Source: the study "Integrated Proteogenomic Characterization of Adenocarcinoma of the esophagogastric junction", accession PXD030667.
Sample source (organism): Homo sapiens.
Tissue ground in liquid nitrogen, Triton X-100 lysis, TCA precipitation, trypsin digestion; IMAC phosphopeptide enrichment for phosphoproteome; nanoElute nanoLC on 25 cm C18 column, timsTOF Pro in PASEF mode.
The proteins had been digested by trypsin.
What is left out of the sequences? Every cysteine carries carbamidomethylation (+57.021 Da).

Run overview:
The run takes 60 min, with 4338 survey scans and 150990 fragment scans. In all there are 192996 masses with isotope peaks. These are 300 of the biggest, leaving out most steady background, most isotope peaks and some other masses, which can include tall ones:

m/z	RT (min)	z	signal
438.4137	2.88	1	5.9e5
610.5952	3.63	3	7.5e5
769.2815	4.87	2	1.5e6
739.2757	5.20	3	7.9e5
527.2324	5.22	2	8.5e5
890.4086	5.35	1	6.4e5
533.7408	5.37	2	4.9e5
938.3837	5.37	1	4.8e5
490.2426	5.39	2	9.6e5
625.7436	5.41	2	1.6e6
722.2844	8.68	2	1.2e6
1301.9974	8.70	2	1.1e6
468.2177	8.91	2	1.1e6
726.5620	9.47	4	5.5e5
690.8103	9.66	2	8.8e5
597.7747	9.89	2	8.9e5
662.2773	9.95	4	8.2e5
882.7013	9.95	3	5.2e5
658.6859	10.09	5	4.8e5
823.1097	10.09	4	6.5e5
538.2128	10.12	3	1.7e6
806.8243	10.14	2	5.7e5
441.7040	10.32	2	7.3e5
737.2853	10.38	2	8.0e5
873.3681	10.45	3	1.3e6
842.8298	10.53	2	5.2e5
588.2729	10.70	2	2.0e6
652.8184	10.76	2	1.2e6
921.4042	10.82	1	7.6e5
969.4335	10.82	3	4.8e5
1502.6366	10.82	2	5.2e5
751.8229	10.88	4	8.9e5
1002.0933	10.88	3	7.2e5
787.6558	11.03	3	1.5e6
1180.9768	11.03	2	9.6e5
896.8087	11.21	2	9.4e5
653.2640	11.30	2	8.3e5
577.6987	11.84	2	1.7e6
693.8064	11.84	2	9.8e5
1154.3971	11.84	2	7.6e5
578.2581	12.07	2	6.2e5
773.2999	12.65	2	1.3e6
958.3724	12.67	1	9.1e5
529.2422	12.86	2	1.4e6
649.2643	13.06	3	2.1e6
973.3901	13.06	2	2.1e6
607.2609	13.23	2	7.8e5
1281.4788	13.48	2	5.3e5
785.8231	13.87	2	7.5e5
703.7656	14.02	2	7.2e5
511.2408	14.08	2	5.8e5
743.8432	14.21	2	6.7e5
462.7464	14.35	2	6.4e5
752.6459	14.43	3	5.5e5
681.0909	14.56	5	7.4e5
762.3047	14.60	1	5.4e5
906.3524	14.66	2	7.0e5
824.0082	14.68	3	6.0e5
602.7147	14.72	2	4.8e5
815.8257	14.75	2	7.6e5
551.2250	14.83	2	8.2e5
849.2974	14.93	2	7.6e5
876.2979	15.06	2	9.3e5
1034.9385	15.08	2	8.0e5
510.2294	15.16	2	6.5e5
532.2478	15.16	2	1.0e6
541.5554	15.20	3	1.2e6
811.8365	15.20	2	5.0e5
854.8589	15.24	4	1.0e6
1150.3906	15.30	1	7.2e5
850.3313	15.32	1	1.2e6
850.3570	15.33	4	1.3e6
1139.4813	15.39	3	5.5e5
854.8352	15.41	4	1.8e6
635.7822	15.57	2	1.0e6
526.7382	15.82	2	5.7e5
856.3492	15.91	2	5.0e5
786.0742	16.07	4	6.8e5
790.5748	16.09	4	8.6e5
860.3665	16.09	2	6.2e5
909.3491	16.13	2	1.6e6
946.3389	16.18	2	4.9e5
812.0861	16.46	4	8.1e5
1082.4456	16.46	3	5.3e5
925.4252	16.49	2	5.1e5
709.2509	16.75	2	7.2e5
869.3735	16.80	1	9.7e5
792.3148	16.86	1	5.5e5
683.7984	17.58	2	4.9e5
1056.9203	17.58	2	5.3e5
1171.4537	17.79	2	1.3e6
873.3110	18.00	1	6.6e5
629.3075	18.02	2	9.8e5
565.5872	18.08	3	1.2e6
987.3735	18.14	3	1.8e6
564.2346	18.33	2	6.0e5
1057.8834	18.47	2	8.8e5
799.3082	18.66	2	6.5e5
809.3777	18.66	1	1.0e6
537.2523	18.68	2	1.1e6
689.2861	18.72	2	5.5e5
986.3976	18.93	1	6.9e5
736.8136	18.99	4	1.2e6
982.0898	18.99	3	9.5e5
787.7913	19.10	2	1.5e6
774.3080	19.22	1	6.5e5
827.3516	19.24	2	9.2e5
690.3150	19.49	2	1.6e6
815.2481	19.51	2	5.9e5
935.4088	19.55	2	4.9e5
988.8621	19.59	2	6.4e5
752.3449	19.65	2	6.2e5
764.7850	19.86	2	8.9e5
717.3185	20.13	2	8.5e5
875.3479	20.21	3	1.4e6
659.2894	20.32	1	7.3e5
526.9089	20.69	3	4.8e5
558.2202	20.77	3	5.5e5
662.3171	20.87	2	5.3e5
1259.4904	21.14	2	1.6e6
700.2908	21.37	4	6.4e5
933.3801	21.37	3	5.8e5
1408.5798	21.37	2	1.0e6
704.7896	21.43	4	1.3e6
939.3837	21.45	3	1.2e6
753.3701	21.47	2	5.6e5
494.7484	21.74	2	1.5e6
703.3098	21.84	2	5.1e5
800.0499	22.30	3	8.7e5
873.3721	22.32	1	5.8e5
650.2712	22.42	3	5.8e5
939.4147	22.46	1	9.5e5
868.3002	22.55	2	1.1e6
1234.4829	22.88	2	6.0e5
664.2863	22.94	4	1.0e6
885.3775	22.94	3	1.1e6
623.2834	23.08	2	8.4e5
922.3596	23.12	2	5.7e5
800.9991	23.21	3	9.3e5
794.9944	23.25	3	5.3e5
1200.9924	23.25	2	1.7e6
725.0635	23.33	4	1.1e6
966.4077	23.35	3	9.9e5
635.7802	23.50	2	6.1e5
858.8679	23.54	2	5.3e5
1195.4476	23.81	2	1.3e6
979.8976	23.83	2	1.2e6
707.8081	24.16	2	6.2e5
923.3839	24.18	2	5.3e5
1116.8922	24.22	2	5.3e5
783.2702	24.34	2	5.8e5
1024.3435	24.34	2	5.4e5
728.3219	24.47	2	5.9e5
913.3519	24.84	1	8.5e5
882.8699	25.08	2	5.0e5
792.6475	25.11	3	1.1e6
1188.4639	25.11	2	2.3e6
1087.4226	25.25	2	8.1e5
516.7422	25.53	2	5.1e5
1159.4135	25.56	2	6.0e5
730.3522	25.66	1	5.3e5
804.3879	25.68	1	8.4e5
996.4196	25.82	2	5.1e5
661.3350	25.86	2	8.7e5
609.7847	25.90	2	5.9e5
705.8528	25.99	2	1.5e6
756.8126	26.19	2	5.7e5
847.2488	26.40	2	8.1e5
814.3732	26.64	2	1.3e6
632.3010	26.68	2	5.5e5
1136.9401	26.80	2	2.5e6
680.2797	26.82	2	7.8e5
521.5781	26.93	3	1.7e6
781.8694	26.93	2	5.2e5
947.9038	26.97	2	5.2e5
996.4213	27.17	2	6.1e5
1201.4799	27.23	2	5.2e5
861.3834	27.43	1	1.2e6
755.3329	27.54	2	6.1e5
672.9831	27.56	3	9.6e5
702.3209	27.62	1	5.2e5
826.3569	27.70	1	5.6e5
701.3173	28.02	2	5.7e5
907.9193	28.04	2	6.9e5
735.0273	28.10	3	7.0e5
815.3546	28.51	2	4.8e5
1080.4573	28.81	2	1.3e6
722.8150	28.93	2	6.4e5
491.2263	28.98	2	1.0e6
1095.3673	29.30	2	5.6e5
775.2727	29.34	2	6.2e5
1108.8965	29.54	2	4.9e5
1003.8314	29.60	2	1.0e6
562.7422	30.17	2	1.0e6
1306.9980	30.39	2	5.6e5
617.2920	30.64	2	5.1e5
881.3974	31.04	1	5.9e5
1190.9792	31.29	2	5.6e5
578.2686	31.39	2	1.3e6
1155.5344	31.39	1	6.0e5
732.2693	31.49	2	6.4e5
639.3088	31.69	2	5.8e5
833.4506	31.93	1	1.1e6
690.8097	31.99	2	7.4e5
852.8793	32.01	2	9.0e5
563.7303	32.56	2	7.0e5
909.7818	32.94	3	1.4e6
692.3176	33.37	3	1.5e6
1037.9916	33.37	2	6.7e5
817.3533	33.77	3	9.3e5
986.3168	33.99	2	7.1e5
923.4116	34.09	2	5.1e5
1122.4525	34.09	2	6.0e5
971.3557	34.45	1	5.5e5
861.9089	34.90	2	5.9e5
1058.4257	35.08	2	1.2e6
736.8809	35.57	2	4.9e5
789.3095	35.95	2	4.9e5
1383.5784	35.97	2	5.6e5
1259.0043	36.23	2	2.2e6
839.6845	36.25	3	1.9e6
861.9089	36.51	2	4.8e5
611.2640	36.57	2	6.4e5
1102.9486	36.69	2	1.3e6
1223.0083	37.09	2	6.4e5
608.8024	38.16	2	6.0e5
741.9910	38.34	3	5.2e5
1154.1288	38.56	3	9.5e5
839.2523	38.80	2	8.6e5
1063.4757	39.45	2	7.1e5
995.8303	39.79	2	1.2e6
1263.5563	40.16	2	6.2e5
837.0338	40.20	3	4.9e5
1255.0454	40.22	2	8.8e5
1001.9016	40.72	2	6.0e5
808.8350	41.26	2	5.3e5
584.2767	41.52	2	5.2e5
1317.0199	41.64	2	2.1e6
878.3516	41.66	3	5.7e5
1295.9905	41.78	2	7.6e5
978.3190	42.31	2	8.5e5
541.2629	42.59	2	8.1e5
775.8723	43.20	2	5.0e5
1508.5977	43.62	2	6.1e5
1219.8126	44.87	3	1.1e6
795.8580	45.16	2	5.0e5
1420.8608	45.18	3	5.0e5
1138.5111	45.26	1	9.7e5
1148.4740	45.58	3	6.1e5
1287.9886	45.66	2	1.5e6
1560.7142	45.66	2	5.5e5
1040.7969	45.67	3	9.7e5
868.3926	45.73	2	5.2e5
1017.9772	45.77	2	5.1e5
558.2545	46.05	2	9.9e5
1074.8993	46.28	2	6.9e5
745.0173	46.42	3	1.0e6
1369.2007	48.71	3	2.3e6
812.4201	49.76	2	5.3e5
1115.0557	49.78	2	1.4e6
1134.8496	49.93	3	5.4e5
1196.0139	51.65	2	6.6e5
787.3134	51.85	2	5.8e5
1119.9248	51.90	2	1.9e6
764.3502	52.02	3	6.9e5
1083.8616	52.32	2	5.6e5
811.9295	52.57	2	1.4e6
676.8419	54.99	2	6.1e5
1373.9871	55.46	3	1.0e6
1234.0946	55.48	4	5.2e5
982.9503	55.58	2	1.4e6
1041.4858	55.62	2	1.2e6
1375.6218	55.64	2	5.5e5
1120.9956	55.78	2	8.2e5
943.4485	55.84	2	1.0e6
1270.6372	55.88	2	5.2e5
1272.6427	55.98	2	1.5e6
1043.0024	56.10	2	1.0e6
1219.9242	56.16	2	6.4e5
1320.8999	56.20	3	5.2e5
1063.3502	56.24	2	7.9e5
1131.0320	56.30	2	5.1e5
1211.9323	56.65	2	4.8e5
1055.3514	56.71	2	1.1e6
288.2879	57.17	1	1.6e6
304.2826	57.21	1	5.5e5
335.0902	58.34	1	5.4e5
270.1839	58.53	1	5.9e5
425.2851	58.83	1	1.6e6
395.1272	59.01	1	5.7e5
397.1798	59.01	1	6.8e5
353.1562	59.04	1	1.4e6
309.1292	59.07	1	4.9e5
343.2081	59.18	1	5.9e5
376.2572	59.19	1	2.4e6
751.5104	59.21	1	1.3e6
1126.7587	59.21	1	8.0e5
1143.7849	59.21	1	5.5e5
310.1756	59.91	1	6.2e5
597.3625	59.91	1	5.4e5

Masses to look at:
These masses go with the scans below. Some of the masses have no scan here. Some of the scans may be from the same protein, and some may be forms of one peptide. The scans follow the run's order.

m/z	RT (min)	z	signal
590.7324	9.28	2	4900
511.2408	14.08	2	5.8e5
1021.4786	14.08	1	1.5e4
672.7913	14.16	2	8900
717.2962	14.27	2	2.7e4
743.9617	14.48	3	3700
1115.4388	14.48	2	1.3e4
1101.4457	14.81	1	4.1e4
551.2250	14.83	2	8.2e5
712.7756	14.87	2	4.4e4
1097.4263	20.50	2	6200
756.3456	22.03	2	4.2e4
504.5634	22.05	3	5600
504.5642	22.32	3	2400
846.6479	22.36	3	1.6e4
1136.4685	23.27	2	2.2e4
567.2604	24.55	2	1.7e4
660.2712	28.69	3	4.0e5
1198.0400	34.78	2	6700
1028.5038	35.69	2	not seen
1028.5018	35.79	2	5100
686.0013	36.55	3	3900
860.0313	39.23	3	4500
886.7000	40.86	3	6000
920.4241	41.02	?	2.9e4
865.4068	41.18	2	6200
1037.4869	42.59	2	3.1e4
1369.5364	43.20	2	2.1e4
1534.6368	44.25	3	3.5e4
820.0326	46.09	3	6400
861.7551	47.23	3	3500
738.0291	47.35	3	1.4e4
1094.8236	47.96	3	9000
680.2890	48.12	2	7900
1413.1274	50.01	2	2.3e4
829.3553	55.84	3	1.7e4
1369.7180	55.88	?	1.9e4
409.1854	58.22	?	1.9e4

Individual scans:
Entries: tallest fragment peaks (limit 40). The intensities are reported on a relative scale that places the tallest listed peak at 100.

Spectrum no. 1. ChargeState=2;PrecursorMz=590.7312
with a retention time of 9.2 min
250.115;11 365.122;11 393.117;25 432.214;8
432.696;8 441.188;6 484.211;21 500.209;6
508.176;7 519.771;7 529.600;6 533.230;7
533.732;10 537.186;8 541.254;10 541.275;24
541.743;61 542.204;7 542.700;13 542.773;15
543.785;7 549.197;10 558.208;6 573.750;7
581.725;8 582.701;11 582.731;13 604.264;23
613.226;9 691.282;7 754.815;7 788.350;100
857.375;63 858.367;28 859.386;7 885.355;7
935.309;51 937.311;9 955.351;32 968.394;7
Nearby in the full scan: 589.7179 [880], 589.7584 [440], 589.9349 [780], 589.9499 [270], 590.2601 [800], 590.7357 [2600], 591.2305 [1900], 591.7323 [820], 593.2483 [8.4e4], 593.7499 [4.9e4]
Candidate: PQS[Phospho]PSGDADAR - 99%
Source protein: Kelch repeat and BTB domain-containing protein 11 (KBTBD11, O94819)
Peaks accounted for: a3 365.122 | b3 393.117 | y4 432.214 | precursor-H3PO4²⁺ 541.743 | y10²⁺ 542.204 | precursor-H2O²⁺ 581.725 | y6 604.264 | y8 788.350 | y9-H3PO4 857.375 | b9 935.309 | y9 955.351

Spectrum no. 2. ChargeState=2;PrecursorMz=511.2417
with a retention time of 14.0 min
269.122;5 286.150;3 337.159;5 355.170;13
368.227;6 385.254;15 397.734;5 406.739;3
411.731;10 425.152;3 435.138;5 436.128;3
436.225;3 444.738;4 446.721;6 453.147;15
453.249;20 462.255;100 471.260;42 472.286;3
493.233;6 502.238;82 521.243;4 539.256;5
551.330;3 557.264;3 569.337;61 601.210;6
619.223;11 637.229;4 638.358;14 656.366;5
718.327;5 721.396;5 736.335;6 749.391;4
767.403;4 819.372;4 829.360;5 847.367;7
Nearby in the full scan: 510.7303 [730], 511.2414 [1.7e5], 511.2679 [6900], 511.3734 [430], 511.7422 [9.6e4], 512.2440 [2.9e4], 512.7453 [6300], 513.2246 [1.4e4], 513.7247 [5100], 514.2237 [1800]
Candidate: ERS[Phospho]PSPLR - 99%
Source protein: Calcium-regulated heat-stable protein 1 (CARHSP1, Q9Y2V2)
Peaks accounted for: b2-NH3 269.122 | b2 286.150 | b3-H3PO4 355.170 | y3-NH3 368.227 | y3 385.254 | y7-H3PO4²⁺ 397.734 | a3 425.152 | b3-H2O 435.138 | y7²⁺ 446.721 | b3 453.147 | precursor-H3PO4²⁺ 462.255 | y4 472.286 | precursor-H2O²⁺ 502.238 | b5-H3PO4 539.256 | y5-H2O 551.330 | y5 569.337 | b5-H2O 619.223 | b5 637.229 | y6-H3PO4 638.358 | y6-H2O 718.327 | y6 736.335 | b7-H3PO4 749.391 | a7 819.372 | b7-H2O 829.360 | b7 847.367

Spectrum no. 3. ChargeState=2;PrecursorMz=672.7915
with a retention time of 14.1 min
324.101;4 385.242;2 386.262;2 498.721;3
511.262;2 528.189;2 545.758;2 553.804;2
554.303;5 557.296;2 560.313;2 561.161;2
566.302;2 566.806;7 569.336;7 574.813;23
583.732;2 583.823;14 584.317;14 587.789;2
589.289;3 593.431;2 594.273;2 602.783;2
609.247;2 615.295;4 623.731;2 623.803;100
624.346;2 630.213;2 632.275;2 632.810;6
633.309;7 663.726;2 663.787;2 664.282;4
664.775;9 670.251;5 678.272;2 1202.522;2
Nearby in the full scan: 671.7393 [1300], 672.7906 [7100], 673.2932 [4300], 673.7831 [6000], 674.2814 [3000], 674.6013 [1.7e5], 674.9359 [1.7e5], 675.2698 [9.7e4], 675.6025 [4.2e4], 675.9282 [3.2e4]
Candidate: S[Phospho]RERS[Phospho]PSPLR - 85%
Source protein: Calcium-regulated heat-stable protein 1 (CARHSP1, Q9Y2V2)
Peaks accounted for: b2 324.101 | y5 569.336 | y9²⁺ 589.289 | b4 609.247 | precursor-H3PO4²⁺ 623.803 | precursor-H2O²⁺ 663.787 | precursor-NH3²⁺ 664.282 | b5-H3PO4 678.272

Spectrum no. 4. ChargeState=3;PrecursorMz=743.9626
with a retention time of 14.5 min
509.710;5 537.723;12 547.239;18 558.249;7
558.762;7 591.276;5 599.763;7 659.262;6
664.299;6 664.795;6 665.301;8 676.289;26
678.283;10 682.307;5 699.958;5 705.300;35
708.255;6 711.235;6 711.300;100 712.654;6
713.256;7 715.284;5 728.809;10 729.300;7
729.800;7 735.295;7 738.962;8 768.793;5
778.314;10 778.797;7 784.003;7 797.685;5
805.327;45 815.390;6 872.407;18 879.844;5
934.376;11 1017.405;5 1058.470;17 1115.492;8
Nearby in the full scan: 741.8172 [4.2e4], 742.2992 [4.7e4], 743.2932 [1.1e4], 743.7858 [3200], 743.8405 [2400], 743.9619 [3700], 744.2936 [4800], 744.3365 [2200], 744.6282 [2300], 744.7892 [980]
Candidate: KLESGGGGEGGEGT[Phospho]EEEDGAER - 90%
Source protein: Protein arginine N-methyltransferase 6 (PRMT6, Q96LA8)
Peaks accounted for: y10-H3PO4²⁺ 537.723 | y5 547.239 | b13²⁺ 558.249 | b14-H3PO4²⁺ 599.763 | y6-NH3 659.262 | b15-H3PO4²⁺ 664.299 | b15-H3PO4²⁺ iso1 664.795 | b15-H3PO4²⁺ iso2 665.301 | y6 676.289 | y13²⁺ 708.255 | precursor-H3PO4³⁺ 711.300 | b16-H3PO4²⁺ 728.809 | b16-H2O²⁺ 768.793 | y7 805.327 | b9 815.390 | b10 872.407 | y8 934.376 | y9-H3PO4 1017.405 | b12 1058.470 | b13 1115.492

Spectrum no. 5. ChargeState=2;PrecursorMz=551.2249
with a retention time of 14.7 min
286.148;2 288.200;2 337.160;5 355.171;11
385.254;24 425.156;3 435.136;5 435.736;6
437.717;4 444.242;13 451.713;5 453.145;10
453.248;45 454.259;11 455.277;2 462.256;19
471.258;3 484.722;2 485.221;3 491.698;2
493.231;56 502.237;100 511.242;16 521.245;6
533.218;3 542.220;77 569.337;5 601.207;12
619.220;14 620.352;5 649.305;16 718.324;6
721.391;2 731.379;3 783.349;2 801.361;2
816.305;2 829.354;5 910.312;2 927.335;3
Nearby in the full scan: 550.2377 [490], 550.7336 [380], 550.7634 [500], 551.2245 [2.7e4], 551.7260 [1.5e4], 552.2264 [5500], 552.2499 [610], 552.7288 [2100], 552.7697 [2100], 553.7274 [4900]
Against scan 2, the neutral mass is about 79.97 Da heavier. Recurring here: scan 2's b2, b3 and y3. Moved by the same mass: that scan's b7 to 927.335, y5 to 649.305, y6 to 816.305.
Candidate: ERS[Phospho]PS[Phospho]PLR - 99%
Source protein: Calcium-regulated heat-stable protein 1 (CARHSP1, Q9Y2V2)
Peaks accounted for: b2 286.148 | y2 288.200 | b3-H3PO4 355.171 | y3 385.254 | a3 425.156 | b3-H2O 435.136 | y7-H3PO4²⁺ 437.717 | b3 453.145 | precursor-H3PO4²⁺ 502.237 | precursor-H2O²⁺ 542.220 | b5-H3PO4 619.220 | y5 649.305 | y6-H3PO4 718.324 | y6 816.305 | b7-H3PO4 829.354 | b7-NH3 910.312 | b7 927.335

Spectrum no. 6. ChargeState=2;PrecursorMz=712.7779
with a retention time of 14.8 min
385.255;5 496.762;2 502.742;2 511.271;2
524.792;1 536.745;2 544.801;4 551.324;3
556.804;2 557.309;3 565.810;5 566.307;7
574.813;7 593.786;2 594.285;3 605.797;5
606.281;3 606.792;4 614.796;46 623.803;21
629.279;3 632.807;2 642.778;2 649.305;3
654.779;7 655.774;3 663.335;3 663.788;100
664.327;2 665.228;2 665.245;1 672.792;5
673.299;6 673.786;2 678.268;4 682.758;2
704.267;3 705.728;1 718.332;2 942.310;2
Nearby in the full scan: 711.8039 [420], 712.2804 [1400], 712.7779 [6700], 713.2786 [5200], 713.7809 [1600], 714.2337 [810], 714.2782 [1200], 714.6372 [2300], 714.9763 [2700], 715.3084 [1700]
Candidate: S[Phospho]RERS[Phospho]PS[Phospho]PLR - 75%
Source protein: Calcium-regulated heat-stable protein 1 (CARHSP1, Q9Y2V2), if the peptide is right
Peaks accounted for: y3 385.255 | b4-H3PO4 511.271 | y5-H3PO4 551.324 | y9²⁺ 629.279 | y5 649.305 | precursor-H3PO4²⁺ 663.788 | b5-H3PO4 678.268 | precursor-NH3²⁺ 704.267 | y6-H3PO4 718.332 | b7-H3PO4 942.310

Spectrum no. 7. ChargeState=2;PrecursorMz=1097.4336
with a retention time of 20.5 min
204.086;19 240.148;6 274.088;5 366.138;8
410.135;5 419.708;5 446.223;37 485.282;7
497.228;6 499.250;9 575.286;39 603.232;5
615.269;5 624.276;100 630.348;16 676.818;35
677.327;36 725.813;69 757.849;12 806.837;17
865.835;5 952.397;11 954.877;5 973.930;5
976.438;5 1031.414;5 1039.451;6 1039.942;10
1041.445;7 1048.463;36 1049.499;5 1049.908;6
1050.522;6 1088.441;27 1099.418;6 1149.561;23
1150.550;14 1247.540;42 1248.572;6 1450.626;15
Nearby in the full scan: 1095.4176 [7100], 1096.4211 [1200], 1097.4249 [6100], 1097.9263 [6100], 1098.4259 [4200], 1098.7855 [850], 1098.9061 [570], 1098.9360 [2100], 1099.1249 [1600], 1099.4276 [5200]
Candidate: [Gln->pyro-Glu]-QRGSETGSETHES[Phospho]DLAPSDK - 25% / [Gln->pyro-Glu]-QRGS[Phospho]ETGSETHESDLAPSDK - 10% / [Gln->pyro-Glu]-QRGSET[Phospho]GSETHESDLAPSDK - 10% / [Gln->pyro-Glu]-QRGSETGS[Phospho]ETHESDLAPSDK - 10%
Source protein: Protein PRRC2A (PRRC2A, P48634), if the peptide is right
Peaks accounted for, assuming the first: a2 240.148 | y4 446.223 | y5-H2O 499.250 | b6-H2O 624.276 | y6 630.348 | b16-H2O²⁺ 865.835 | y18-H2O²⁺ 954.877 | precursor-H3PO4²⁺ 1048.463 | precursor-H2O²⁺ 1088.441

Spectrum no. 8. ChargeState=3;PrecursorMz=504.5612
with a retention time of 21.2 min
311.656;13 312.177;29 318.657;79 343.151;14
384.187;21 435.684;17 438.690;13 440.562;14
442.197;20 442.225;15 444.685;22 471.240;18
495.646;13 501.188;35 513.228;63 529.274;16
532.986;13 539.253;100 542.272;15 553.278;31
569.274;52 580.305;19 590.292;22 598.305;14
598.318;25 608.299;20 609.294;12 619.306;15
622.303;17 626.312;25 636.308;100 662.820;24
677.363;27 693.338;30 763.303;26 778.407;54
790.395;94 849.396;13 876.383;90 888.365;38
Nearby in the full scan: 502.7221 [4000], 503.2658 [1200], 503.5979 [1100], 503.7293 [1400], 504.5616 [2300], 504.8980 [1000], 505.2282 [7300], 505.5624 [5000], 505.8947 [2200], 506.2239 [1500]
Candidate: TPKDS[Phospho]PGIPPSAGAH - 80% / T[Phospho]PKDSPGIPPSAGAH - 5%
Source protein: Ribosomal protein S6 kinase alpha-1 (RPS6KA1, Q15418)
Peaks accounted for, assuming the first: y7²⁺ 318.657 | int PSAGA 384.187 | b8²⁺ 438.690 | y5 442.197 | b4 442.225 | y6 539.253 | b6-H3PO4 608.299 | y7 636.308 | b7 763.303 | b8-H3PO4 778.407 | b8 876.383

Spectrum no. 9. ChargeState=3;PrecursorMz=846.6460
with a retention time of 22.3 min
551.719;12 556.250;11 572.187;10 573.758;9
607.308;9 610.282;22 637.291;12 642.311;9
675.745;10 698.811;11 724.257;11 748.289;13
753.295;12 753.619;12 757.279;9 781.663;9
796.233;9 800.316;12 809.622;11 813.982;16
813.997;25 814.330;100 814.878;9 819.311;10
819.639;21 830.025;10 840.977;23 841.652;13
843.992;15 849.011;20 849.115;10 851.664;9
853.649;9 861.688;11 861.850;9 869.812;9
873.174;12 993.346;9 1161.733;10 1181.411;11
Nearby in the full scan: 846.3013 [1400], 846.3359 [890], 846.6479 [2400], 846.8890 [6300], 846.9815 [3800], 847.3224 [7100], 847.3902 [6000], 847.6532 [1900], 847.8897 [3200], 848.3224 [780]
Candidate: LKFS[Phospho]DEEDGRDS[Phospho]DEEGAEGHR - 50%
Source protein: Protein PRRC2A (PRRC2A, P48634), if the peptide is right
Peaks accounted for: b4 556.250 | b6 800.316 | precursor-H3PO4³⁺ 813.997 | precursor-NH3³⁺ 840.977 | y15²⁺ 869.812

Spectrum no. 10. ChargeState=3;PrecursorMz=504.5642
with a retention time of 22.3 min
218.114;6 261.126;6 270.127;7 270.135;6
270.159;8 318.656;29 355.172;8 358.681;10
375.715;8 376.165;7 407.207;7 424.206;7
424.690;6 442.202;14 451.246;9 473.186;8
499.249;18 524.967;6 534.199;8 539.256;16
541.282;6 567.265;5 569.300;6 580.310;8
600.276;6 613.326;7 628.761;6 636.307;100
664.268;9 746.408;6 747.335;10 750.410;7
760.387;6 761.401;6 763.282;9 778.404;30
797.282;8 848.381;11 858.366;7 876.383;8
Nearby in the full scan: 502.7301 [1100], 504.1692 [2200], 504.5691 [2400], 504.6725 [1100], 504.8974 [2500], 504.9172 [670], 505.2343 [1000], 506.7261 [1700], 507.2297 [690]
Candidate: TPKDS[Phospho]PGIPPSAGAH - 65% / T[Phospho]PKDSPGIPPSAGAH - 25%
Source protein: Ribosomal protein S6 kinase alpha-1 (RPS6KA1, Q15418)
Peaks accounted for, assuming the first: y6-H2O²⁺ 261.126 | y6²⁺ 270.135 | y7²⁺ 318.656 | y4 355.172 | y5 442.202 | y6 539.256 | y7 636.307 | b8-H3PO4 778.404 | b8-H2O 858.366 | b8 876.383

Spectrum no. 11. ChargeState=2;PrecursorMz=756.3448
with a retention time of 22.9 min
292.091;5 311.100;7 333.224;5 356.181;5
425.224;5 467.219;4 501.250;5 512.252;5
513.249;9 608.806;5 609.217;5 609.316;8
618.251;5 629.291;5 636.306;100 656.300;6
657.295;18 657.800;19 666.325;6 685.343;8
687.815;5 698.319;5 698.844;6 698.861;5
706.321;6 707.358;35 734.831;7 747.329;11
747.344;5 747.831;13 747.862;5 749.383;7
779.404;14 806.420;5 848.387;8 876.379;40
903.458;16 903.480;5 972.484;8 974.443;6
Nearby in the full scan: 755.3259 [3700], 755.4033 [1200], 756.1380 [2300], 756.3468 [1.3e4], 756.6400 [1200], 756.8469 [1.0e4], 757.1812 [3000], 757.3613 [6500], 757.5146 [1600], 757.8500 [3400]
Candidate: TPKDS[Phospho]PGIPPSAGAH - 80% / T[Phospho]PKDSPGIPPSAGAH - 5%
Source protein: Ribosomal protein S6 kinase alpha-1 (RPS6KA1, Q15418)
Peaks accounted for, assuming the first: b5 609.217 | y7 636.306 | y13²⁺ 657.295 | y13²⁺ iso1 657.800 | precursor-H3PO4²⁺ 707.358 | precursor-H2O²⁺ 747.344 | precursor-NH3²⁺ 747.831 | y8 749.383 | y9 806.420 | a8 848.387 | b8 876.379 | y10 903.458 | y11-H3PO4 972.484

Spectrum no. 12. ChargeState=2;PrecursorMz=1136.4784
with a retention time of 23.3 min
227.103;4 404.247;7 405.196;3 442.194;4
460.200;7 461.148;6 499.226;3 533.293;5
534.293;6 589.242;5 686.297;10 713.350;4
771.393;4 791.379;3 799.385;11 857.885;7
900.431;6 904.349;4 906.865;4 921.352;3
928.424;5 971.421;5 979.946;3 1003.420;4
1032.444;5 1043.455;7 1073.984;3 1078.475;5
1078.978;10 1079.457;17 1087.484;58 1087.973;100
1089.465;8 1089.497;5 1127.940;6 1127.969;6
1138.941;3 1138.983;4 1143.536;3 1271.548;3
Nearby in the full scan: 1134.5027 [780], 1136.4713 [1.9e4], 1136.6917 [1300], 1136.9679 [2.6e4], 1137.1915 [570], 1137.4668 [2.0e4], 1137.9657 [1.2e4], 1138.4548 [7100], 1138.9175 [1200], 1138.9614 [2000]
Candidate: ESKDKPEIEDVGS[Phospho]DEEEEK - 60%
Source protein: Heat shock protein HSP 90-alpha A2 (HSP90AA2P, Q14568), if the peptide is right
Peaks accounted for: y3 405.196 | b4-H2O 442.194 | b4 460.200 | y15-H3PO4²⁺ 857.885 | y8-H3PO4 904.349 | y15²⁺ 906.865 | y9-H3PO4 1003.420 | precursor-H3PO4²⁺ 1087.484 | precursor-NH3²⁺ 1127.969

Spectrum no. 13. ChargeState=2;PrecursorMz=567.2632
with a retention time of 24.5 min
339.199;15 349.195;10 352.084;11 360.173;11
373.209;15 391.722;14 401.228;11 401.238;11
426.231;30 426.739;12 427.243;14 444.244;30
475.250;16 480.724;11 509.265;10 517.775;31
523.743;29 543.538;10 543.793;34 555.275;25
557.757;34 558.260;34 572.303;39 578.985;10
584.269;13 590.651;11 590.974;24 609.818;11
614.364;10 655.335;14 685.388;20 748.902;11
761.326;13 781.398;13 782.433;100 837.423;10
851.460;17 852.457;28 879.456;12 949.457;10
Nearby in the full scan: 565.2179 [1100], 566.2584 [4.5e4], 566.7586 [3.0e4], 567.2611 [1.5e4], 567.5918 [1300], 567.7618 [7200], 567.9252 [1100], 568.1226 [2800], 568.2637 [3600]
Candidate: SPS[Phospho]PLQAPEK - 95% / S[Phospho]PSPLQAPEK - 5%
Source protein: Protein EFR3 homolog B (EFR3B, Q9Y2G0)
Peaks accounted for, assuming the first: int PLQ 339.199 | b3 352.084 | y3 373.209 | y7²⁺ 391.722 | y4-H2O 426.231 | y4 444.244 | y9²⁺ 523.743 | y5-NH3 555.275 | precursor-H2O²⁺ 558.260 | y5 572.303 | y6 685.388 | b7 761.326 | y7 782.433 | y8-H3PO4 851.460 | y8 949.457

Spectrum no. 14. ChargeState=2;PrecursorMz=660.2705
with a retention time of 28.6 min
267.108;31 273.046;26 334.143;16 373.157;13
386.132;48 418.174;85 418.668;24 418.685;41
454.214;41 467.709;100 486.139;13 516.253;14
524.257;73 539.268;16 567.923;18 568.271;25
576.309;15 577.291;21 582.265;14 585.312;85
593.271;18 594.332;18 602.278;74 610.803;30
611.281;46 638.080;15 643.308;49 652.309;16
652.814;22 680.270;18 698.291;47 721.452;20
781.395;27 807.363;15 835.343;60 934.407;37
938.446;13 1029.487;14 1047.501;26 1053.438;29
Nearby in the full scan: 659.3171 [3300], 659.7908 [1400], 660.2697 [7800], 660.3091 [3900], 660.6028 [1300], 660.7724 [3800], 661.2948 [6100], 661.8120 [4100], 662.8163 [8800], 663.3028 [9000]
Candidate: HETWSGHVISS[Phospho] - 70% / HETWSGHVIS[Phospho]S - 30%
Source protein: Calcium-regulated heat-stable protein 1 (CARHSP1, Q9Y2V2)
Peaks accounted for, assuming the first: b2 267.108 | y2 273.046 | y3 386.132 | b7²⁺ 418.174 | b8²⁺ 467.709 | b9²⁺ 524.257 | precursor-H3PO4²⁺ 611.281 | b6-H2O 680.270 | b6 698.291 | b7 835.343 | b8 934.407 | b9-H2O 1029.487 | b9 1047.501 | y9 1053.438

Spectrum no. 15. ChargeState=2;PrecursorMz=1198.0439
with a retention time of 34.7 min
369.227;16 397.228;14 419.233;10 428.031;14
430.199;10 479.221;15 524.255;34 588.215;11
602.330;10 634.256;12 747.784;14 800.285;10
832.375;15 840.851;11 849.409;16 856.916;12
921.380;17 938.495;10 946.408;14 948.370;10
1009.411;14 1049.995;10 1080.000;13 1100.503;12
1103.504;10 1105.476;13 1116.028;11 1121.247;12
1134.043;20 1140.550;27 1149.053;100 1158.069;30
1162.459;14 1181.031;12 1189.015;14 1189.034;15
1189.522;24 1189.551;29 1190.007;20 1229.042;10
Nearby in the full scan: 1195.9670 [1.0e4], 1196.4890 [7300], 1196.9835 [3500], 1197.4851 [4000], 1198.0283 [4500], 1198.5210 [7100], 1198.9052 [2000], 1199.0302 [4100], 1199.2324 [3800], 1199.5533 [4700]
Candidate: RPGGSS[Phospho]PLNAVPCEGPPGSEPPR - 50% / RPGGS[Phospho]SPLNAVPCEGPPGSEPPR - 5%
Source protein: Protein PRRC2A (PRRC2A, P48634), if the peptide is right
Peaks accounted for, assuming the first: y3 369.227 | b6-H3PO4 524.255 | b8 832.375 | b18-H3PO4²⁺ 856.916 | b9 946.408 | precursor-H3PO4²⁺ 1149.053 | precursor-H2O²⁺ 1189.034 | precursor-NH3²⁺ 1189.522

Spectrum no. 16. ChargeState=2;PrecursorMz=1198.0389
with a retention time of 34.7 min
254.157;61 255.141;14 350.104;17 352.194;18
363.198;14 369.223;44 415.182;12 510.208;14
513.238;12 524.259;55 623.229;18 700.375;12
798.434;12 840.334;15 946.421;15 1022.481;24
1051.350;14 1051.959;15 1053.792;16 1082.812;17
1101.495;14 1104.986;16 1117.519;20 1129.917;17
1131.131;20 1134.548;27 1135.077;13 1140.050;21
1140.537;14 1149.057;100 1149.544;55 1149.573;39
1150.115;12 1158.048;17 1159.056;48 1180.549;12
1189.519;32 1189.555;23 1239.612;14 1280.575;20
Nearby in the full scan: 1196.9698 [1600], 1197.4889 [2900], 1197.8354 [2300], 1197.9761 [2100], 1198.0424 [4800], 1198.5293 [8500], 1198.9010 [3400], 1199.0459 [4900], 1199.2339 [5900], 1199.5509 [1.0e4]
Candidate: RPGGSS[Phospho]PLNAVPCEGPPGSEPPR - 55% / RPGGS[Phospho]SPLNAVPCEGPPGSEPPR - 5%
Source protein: Protein PRRC2A (PRRC2A, P48634), if the peptide is right
Peaks accounted for, assuming the first: b2 254.157 | y2-NH3 255.141 | y3-NH3 352.194 | y3 369.223 | b6-H3PO4 524.259 | b9 946.421 | y10 1022.481 | precursor-H3PO4²⁺ 1149.057 | precursor-NH3²⁺ 1189.519

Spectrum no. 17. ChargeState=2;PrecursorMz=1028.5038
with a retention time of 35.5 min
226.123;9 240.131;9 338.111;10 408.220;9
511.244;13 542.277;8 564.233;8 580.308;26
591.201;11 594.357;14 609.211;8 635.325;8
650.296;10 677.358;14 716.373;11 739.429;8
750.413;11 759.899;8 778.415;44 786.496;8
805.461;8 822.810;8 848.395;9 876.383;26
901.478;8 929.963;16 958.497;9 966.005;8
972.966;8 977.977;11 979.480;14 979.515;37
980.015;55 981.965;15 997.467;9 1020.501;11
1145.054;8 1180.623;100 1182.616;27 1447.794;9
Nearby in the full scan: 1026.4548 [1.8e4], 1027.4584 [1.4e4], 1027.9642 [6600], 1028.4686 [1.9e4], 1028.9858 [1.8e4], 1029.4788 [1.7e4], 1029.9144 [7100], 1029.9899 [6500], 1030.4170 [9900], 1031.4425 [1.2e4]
Candidate: TPKDS[Phospho]PGIPPSAGAHQLFR - 35% / T[Phospho]PKDSPGIPPSAGAHQLFR - 20%
Source protein: Ribosomal protein S6 kinase alpha-1 (RPS6KA1, Q15418), if the peptide is right
Peaks accounted for, assuming the first: b5-H3PO4 511.244 | b8-H3PO4 778.415 | a8 848.395 | b8 876.383 | y18²⁺ 977.977 | precursor-H3PO4²⁺ 979.515 | precursor-H3PO4²⁺ iso1 980.015 | y11 1180.623 | y14 1447.794

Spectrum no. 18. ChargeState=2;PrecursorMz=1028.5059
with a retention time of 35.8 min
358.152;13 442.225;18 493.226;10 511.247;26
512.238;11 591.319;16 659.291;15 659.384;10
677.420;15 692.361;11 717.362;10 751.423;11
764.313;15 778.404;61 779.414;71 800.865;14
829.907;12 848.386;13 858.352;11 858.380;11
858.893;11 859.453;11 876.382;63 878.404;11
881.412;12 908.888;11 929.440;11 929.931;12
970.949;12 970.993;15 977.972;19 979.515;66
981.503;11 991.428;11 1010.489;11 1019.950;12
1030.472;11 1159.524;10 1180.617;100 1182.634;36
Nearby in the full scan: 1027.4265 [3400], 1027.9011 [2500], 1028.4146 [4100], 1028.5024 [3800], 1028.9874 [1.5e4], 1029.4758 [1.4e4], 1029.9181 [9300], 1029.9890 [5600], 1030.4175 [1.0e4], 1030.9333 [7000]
Candidate: TPKDS[Phospho]PGIPPSAGAHQLFR - 90%
Source protein: Ribosomal protein S6 kinase alpha-1 (RPS6KA1, Q15418)
Peaks accounted for: b4 442.225 | b5-H3PO4 511.247 | b8-H3PO4 778.404 | a8 848.386 | b8-H2O 858.380 | b17-H2O²⁺ 858.893 | b8 876.382 | y17²⁺ 929.440 | y18²⁺ 977.972 | precursor-H3PO4²⁺ 979.515 | y11 1180.617

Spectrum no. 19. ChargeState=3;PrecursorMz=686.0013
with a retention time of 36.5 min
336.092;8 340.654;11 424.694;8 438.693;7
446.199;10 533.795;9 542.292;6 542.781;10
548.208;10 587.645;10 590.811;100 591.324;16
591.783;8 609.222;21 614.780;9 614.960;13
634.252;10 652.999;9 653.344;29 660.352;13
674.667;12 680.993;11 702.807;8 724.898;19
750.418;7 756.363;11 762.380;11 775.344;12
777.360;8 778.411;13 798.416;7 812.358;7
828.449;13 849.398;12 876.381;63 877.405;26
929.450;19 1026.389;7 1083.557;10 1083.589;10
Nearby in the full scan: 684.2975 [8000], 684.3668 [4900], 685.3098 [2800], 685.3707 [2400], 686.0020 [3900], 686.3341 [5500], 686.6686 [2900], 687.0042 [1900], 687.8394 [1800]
Candidate: TPKDS[Phospho]PGIPPSAGAHQLFR - 85% / T[Phospho]PKDSPGIPPSAGAHQLFR - 5%
Source protein: Ribosomal protein S6 kinase alpha-1 (RPS6KA1, Q15418)
Peaks accounted for, assuming the first: b8²⁺ 438.693 | y10²⁺ 542.292 | y11²⁺ 590.811 | b5 609.222 | b12²⁺ 614.780 | precursor-H3PO4³⁺ 653.344 | b16-H3PO4²⁺ 762.380 | b8-H3PO4 778.411 | y7 828.449 | b8 876.381 | y17²⁺ 929.450 | y10 1083.557

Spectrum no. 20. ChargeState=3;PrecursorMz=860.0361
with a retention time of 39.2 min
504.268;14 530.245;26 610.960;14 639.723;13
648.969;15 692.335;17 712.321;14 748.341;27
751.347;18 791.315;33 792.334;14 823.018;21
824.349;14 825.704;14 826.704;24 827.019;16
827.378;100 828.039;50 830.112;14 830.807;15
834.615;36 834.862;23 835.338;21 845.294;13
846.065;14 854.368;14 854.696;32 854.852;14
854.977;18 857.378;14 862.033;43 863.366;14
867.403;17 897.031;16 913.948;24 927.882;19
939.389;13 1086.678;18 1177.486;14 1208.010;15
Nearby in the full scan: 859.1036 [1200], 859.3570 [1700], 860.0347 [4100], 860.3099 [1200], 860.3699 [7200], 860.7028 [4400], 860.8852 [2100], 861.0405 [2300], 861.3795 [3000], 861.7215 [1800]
Candidate: VKDEFSDLSEGDVLS[Phospho]EDENDKK - 45% / VKDEFSDLS[Phospho]EGDVLSEDENDKK - 10% / VKDEFS[Phospho]DLSEGDVLSEDENDKK - 5%
Source protein: Zinc finger protein 276 (ZNF276, Q8N554), if the peptide is right
Peaks accounted for, assuming the first: y4 504.268 | y9-H3PO4²⁺ 530.245 | y6 748.341 | y21³⁺ 827.019 | precursor-H3PO4³⁺ 827.378 | precursor-NH3³⁺ 854.368 | precursor-NH3³⁺ iso1 854.696 | y16-H2O²⁺ 927.882 | b21-NH3²⁺ 1208.010

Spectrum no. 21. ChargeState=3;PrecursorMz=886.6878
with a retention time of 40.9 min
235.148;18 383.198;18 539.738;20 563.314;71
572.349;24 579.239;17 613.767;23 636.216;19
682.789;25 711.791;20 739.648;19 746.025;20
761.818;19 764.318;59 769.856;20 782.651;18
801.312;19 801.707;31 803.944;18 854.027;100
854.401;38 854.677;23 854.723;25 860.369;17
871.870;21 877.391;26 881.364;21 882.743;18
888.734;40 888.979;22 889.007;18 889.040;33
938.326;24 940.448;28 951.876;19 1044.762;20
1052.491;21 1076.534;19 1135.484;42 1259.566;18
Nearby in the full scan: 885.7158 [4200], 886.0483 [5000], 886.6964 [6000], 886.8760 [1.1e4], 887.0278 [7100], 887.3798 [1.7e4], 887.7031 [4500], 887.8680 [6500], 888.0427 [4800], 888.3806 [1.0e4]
Candidate: VKDEFSDLS[Phospho]EGDVLS[Phospho]EDENDKK - 30% / VKDEFS[Phospho]DLSEGDVLS[Phospho]EDENDKK - 25%
Source protein: Zinc finger protein 276 (ZNF276, Q8N554), if the peptide is right
Peaks accounted for, assuming the first: y9²⁺ 579.239 | precursor-H3PO4³⁺ 854.027 | y7-NH3 860.369 | y7 877.391

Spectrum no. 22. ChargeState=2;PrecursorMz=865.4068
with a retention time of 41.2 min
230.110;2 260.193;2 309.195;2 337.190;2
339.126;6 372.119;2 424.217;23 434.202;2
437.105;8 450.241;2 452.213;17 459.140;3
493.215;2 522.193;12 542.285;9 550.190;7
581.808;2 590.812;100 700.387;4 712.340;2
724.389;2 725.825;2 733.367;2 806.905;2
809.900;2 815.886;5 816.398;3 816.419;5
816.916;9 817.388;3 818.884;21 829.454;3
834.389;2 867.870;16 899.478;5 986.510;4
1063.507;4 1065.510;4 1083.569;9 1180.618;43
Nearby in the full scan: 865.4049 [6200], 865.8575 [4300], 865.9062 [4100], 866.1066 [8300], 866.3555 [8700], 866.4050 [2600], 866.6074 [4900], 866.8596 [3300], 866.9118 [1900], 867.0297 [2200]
Relative to scan 19, the neutral mass is about 326.18 Da lighter. The peaks in common include that scan's y10, y10²⁺ and y11²⁺. Moved by the same mass: that scan's b8 to 550.190 (b5 here).
Candidate: DS[Phospho]PGIPPSAGAHQLFR - 90%
Source protein: Ribosomal protein S6 kinase alpha-1 (RPS6KA1, Q15418)
Peaks accounted for: b4-H3PO4 339.126 | b4 437.105 | y8²⁺ 450.241 | b5-H3PO4 452.213 | a5 522.193 | y10²⁺ 542.285 | b5 550.190 | y11-H2O²⁺ 581.808 | y11²⁺ 590.812 | y5 700.387 | y14²⁺ 724.389 | precursor-H3PO4²⁺ 816.419 | y8 899.478 | y9 986.510 | y10 1083.569 | y11 1180.618

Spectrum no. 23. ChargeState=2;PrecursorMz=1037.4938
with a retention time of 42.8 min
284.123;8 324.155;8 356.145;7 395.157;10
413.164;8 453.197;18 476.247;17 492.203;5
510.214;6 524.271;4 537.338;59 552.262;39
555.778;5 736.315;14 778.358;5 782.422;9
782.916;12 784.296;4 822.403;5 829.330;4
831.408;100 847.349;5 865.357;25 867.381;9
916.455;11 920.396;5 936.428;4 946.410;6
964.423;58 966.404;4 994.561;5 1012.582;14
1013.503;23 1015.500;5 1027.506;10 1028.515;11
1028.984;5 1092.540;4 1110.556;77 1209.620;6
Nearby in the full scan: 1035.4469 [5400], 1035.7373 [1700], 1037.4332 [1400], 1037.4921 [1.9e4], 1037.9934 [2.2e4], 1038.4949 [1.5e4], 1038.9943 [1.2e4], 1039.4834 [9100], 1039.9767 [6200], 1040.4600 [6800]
Candidate: EGPEPPEEVPPPTT[Phospho]PPVPK - 80% / EGPEPPEEVPPPT[Phospho]TPPVPK - 20%
Source protein: Protein PRRC2A (PRRC2A, P48634)
Peaks accounted for, assuming the first: b3 284.123 | int PEP 324.155 | int PEE 356.145 | b4-H2O 395.157 | b4 413.164 | int EPPE 453.197 | b5-H2O 492.203 | b5 510.214 | y5 537.338 | int PPEEV 552.262 | y10²⁺ 555.778 | b7 736.315 | y15-H3PO4²⁺ 782.422 | y15-H3PO4²⁺ iso1 782.916 | y15-H2O²⁺ 822.403 | y15²⁺ 831.408 | b8-H2O 847.349 | b8 865.357 | y8 916.455 | a9 936.428 | b9-H2O 946.410 | b9 964.423 | y10-H3PO4 1012.582 | y9 1013.503 | precursor-NH3²⁺ 1028.984 | y10-H2O 1092.540 | y10 1110.556 | y11 1209.620

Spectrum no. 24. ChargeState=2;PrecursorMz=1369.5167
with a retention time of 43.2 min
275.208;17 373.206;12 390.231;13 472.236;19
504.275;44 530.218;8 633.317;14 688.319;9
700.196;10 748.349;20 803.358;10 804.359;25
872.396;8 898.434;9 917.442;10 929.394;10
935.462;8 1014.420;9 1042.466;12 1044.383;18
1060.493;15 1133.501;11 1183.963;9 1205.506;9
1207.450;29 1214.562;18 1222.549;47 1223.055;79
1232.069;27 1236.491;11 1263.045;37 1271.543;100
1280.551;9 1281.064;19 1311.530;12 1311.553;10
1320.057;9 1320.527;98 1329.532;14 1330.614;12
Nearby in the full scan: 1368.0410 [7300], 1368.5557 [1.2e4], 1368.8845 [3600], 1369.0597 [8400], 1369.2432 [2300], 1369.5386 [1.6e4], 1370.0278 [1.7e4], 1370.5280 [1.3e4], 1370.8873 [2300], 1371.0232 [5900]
Candidate: VKDEFS[Phospho]DLS[Phospho]EGDVLS[Phospho]EDENDKK - 95%
Source protein: Zinc finger protein 276 (ZNF276, Q8N554)
Peaks accounted for: y2 275.208 | y3-NH3 373.206 | y3 390.231 | b4 472.236 | y4 504.275 | y5 633.317 | b6-H3PO4 688.319 | y6 748.349 | b7-H3PO4 803.358 | b8 1014.420 | y8 1044.383 | precursor-H3PO4²⁺ 1320.527 | y12-H3PO4 1330.614

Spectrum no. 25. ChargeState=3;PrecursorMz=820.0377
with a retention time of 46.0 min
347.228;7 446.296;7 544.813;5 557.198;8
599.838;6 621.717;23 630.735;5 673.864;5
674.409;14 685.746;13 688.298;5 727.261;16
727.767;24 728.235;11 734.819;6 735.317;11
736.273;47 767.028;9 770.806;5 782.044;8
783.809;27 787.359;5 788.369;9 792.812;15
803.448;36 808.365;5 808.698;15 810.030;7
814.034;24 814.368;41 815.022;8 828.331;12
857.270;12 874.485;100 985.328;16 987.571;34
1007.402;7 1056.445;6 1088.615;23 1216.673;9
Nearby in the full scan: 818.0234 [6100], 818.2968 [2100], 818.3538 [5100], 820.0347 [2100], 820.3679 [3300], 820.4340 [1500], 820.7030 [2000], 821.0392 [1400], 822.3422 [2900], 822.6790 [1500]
Candidate: EGTCLAVGTS[Phospho]EGEVQLWDVVTK - 30% / EGT[Phospho]CLAVGTSEGEVQLWDVVTK - 20% / EGTCLAVGT[Phospho]SEGEVQLWDVVTK - 10%
Source protein: Cell division cycle protein 20 homolog B (CDC20B, Q86Y33), if the peptide is right
Peaks accounted for, assuming the first: y3 347.228 | y4 446.296 | y10-H2O²⁺ 599.838 | b8 788.369 | precursor-H2O³⁺ 814.034 | precursor-NH3³⁺ 814.368 | y10 1216.673

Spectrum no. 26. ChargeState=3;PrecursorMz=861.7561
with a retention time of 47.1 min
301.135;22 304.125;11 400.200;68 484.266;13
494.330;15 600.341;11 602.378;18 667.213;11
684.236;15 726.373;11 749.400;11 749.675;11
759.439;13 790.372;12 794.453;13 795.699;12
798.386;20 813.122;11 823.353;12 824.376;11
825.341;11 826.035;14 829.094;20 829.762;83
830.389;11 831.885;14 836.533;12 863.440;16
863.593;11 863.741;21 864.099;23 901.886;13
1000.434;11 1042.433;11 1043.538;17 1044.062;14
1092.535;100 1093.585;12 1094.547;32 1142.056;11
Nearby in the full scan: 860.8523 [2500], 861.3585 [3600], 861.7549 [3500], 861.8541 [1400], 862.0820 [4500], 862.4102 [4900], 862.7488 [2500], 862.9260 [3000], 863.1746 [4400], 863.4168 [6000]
Candidate: YHVPVVVVPEGSAS[Phospho]DTHEQAILR - 25% / YHVPVVVVPEGS[Phospho]ASDTHEQAILR - 20% / YHVPVVVVPEGSASDT[Phospho]HEQAILR - 10%
Source protein: Dolichyl-diphosphooligosaccharide--protein glycosyltransferase subunit 2 (RPN2, P04844), if the peptide is right
Peaks accounted for, assuming the first: b2 301.135 | b3 400.200 | y8²⁺ 484.266 | int PVVVV 494.330 | b7 794.453 | precursor-H3PO4³⁺ 829.094 | y20-H3PO4²⁺ 1043.538 | y20²⁺ 1092.535 | y21²⁺ 1142.056

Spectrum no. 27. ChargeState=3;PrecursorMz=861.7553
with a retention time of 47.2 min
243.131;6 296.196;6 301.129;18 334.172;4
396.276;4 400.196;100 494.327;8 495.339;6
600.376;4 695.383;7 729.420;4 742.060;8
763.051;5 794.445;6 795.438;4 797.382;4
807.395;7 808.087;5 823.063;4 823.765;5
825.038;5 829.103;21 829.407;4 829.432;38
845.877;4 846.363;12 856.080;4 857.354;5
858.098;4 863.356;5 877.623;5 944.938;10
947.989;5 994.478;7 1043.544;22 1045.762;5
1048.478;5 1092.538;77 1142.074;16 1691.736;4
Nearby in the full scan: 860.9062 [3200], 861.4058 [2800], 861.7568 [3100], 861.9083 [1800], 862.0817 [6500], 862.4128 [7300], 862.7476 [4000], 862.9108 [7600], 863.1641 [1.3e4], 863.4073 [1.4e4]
Candidate: YHVPVVVVPEGSAS[Phospho]DTHEQAILR - 40% / YHVPVVVVPEGSASDT[Phospho]HEQAILR - 30% / YHVPVVVVPEGS[Phospho]ASDTHEQAILR - 20%
Source protein: Dolichyl-diphosphooligosaccharide--protein glycosyltransferase subunit 2 (RPN2, P04844)
Peaks accounted for, assuming the first: int VPV 296.196 | b2 301.129 | b3 400.196 | y5 600.376 | b6 695.383 | y6 729.420 | b7 794.445 | y22³⁺ 807.395 | precursor-H3PO4³⁺ 829.103 | precursor-H3PO4³⁺ iso1 829.432 | y15²⁺ 845.877 | precursor-NH3³⁺ 856.080 | y17²⁺ 944.938 | y18²⁺ 994.478 | y20-H3PO4²⁺ 1043.544 | y20²⁺ 1092.538 | y21²⁺ 1142.074

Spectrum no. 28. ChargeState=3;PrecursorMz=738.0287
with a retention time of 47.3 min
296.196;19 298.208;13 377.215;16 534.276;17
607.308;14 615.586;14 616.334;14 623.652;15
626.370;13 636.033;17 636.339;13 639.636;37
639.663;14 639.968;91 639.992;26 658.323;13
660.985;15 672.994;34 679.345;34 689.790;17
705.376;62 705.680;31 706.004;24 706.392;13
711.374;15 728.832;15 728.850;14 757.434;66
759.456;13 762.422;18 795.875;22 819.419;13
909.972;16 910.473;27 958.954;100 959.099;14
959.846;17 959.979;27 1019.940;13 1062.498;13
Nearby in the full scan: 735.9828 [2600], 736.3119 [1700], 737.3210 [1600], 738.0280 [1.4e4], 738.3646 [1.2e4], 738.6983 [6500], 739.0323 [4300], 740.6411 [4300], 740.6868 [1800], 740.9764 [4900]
Candidate: VPVPTGAFDGPLHS[Phospho]PPPPPPR - 60%
Source protein: Son of sevenless homolog 2 (SOS2, Q07890), if the peptide is right
Peaks accounted for: b3 296.196 | y18³⁺ 639.636 | b14-H3PO4²⁺ 679.345 | precursor-H3PO4³⁺ 705.376 | y7 757.434 | y14²⁺ 795.875 | y18-H3PO4²⁺ 909.972 | y18-H3PO4²⁺ iso1 910.473 | y18²⁺ 958.954

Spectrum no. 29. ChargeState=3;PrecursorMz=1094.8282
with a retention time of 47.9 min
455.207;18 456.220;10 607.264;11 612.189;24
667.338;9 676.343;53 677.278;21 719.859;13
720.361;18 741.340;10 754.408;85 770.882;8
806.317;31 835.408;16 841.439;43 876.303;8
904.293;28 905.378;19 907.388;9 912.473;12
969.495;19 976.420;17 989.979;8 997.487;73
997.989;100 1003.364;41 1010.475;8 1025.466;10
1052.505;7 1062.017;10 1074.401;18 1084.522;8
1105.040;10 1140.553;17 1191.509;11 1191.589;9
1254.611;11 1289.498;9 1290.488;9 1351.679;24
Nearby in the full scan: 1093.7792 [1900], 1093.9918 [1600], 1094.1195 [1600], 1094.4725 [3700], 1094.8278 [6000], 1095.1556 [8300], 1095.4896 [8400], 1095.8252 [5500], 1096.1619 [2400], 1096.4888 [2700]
Candidate: VDS[Phospho]TEYEVASQPEVETSPLGDGASPGPEQVK - 75% / VDST[Phospho]EYEVASQPEVETSPLGDGASPGPEQVK - 15%
Source protein: Y+L amino acid transporter 1 (SLC7A7, Q9UM01)
Peaks accounted for, assuming the first: b5 612.189 | y14-H2O²⁺ 667.338 | y14²⁺ 676.343 | b6-H3PO4 677.278 | y15²⁺ 719.859 | y15²⁺ iso1 720.361 | y7 754.408 | b7-H3PO4 806.317 | y8 841.439 | a7 876.303 | b7 904.293 | b8-H3PO4 905.378 | y9 912.473 | y10 969.495 | b9-H3PO4 976.420 | y20²⁺ 997.487 | y20²⁺ iso1 997.989 | b8 1003.364 | y21-H2O²⁺ 1052.505 | b9 1074.401 | y11 1084.522 | y22²⁺ 1105.040 | y23²⁺ 1140.553 | b11-H3PO4 1191.509 | b11 1289.498 | y14 1351.679

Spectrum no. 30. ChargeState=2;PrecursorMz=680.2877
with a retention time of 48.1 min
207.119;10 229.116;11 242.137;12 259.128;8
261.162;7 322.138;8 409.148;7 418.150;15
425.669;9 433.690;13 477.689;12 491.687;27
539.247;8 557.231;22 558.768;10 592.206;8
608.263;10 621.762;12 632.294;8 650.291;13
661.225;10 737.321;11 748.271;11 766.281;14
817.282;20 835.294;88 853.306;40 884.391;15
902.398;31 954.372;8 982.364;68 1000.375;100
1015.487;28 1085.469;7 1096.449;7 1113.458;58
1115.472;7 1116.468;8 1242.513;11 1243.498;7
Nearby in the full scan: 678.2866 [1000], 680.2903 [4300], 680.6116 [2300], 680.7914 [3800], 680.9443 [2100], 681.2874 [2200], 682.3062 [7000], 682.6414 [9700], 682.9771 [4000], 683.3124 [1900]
Candidate: HVS[Phospho]STSSSFLEV - 45% / HVSS[Phospho]TSSSFLEV - 35% / HVSST[Phospho]SSSFLEV - 10%
Source protein: Calcium-transporting ATPase type 2C member 1 (ATP2C1, P98194)
Peaks accounted for, assuming the first: y2-H2O 229.116 | int FL 261.162 | int SSF 322.138 | b8-H2O²⁺ 418.150 | b9-H2O²⁺ 491.687 | b10²⁺ 557.231 | b5 592.206 | b11²⁺ 621.762 | b6-H2O 661.225 | b7-H2O 748.271 | b7 766.281 | b8-H2O 835.294 | b8 853.306 | b9-H3PO4 902.398 | b9-H2O 982.364 | b9 1000.375 | b10-H3PO4 1015.487 | a10 1085.469 | b10 1113.458 | b11 1242.513

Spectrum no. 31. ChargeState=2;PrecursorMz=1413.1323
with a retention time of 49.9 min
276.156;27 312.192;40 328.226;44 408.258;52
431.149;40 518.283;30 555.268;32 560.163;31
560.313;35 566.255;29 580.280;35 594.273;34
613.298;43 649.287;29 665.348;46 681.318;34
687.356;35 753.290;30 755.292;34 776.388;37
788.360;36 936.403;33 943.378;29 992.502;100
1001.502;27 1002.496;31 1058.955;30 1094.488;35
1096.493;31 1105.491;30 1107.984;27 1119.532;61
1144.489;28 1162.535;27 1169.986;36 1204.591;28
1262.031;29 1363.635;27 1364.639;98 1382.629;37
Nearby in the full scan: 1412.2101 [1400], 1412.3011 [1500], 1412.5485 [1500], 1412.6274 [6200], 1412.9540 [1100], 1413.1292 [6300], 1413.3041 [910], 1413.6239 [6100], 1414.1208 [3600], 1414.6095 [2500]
Candidate: not identified

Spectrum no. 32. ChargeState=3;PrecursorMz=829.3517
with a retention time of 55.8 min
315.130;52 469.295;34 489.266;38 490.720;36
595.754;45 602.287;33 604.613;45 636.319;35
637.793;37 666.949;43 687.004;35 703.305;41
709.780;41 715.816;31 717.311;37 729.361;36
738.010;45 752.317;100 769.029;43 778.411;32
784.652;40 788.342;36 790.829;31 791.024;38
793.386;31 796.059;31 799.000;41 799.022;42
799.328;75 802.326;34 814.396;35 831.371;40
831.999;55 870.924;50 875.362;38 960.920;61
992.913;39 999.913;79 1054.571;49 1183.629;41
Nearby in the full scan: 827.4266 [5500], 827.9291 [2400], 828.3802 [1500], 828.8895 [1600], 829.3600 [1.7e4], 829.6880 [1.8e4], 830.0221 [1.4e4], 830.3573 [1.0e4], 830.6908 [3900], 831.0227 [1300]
Candidate: none found

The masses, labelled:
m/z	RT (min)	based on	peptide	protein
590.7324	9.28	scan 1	PQS[Phospho]PSGDADAR	KBTBD11
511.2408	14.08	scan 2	ERS[Phospho]PSPLR	CARHSP1
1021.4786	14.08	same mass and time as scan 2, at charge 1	ERS[Phospho]PSPLR	CARHSP1
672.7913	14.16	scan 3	S[Phospho]RERS[Phospho]PSPLR	CARHSP1
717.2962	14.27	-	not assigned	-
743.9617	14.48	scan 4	KLESGGGGEGGEGT[Phospho]EEEDGAER	PRMT6
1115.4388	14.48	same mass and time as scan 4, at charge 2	KLESGGGGEGGEGT[Phospho]EEEDGAER	PRMT6
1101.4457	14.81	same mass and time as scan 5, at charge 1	ERS[Phospho]PS[Phospho]PLR	CARHSP1
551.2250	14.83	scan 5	ERS[Phospho]PS[Phospho]PLR	CARHSP1
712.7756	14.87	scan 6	S[Phospho]RERS[Phospho]PS[Phospho]PLR (uncertain)	CARHSP1, if the peptide is right
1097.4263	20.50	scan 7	[Gln->pyro-Glu]-QRGSETGSETHES[Phospho]DLAPSDK (only a guess)	PRRC2A, if the peptide is right
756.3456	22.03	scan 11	TPKDS[Phospho]PGIPPSAGAH (site uncertain)	RPS6KA1
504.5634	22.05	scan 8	TPKDS[Phospho]PGIPPSAGAH (site uncertain)	RPS6KA1
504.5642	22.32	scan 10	TPKDS[Phospho]PGIPPSAGAH (site uncertain)	RPS6KA1
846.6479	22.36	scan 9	LKFS[Phospho]DEEDGRDS[Phospho]DEEGAEGHR (only a guess)	PRRC2A, if the peptide is right
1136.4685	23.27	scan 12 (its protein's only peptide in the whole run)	ESKDKPEIEDVGS[Phospho]DEEEEK (uncertain)	HSP90AA2P, if the peptide is right (rests on one peptide)
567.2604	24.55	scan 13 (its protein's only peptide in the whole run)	SPS[Phospho]PLQAPEK (site uncertain)	EFR3B (rests on one peptide)
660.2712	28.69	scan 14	HETWSGHVISS[Phospho] (site uncertain)	CARHSP1
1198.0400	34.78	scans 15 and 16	RPGGSS[Phospho]PLNAVPCEGPPGSEPPR (uncertain)	PRRC2A, if the peptide is right
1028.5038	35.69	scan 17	TPKDS[Phospho]PGIPPSAGAHQLFR (only a guess)	RPS6KA1, if the peptide is right
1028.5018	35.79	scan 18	TPKDS[Phospho]PGIPPSAGAHQLFR	RPS6KA1
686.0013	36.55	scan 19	TPKDS[Phospho]PGIPPSAGAHQLFR (site uncertain)	RPS6KA1
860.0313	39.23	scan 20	VKDEFSDLSEGDVLS[Phospho]EDENDKK (only a guess)	ZNF276, if the peptide is right
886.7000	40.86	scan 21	VKDEFSDLS[Phospho]EGDVLS[Phospho]EDENDKK (only a guess)	ZNF276, if the peptide is right
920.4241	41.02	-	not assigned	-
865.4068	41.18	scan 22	DS[Phospho]PGIPPSAGAHQLFR	RPS6KA1
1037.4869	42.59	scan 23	EGPEPPEEVPPPTT[Phospho]PPVPK (site uncertain)	PRRC2A
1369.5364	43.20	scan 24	VKDEFS[Phospho]DLS[Phospho]EGDVLS[Phospho]EDENDKK	ZNF276
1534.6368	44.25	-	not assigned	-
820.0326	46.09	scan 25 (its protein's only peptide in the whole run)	EGTCLAVGTS[Phospho]EGEVQLWDVVTK (only a guess)	CDC20B, if the peptide is right (rests on one peptide)
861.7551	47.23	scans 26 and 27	YHVPVVVVPEGSAS[Phospho]DTHEQAILR (site uncertain)	RPN2
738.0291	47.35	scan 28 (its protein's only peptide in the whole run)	VPVPTGAFDGPLHS[Phospho]PPPPPPR (uncertain)	SOS2, if the peptide is right (rests on one peptide)
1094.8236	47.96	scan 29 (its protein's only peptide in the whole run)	VDS[Phospho]TEYEVASQPEVETSPLGDGASPGPEQVK (site uncertain)	SLC7A7 (rests on one peptide)
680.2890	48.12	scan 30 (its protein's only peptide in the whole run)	HVS[Phospho]STSSSFLEV (site uncertain)	ATP2C1 (rests on one peptide)
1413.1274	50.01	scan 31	not assigned	-
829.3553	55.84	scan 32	not assigned	-
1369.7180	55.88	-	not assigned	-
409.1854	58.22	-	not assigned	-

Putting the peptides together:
- Scans 2, 3, 5 and 14: 3 peptides of Calcium-regulated heat-stable protein 1 (CARHSP1, Q9Y2V2). These scans cover residues 26-35 and 137-147 of its 147 residues. Scan 6 may belong here too.
- Scans 8, 10, 11, 18, 19 and 22: 3 peptides of Ribosomal protein S6 kinase alpha-1 (RPS6KA1, Q15418). These scans cover residues 359-377 of its 735 residues. Scan 17 may belong here too.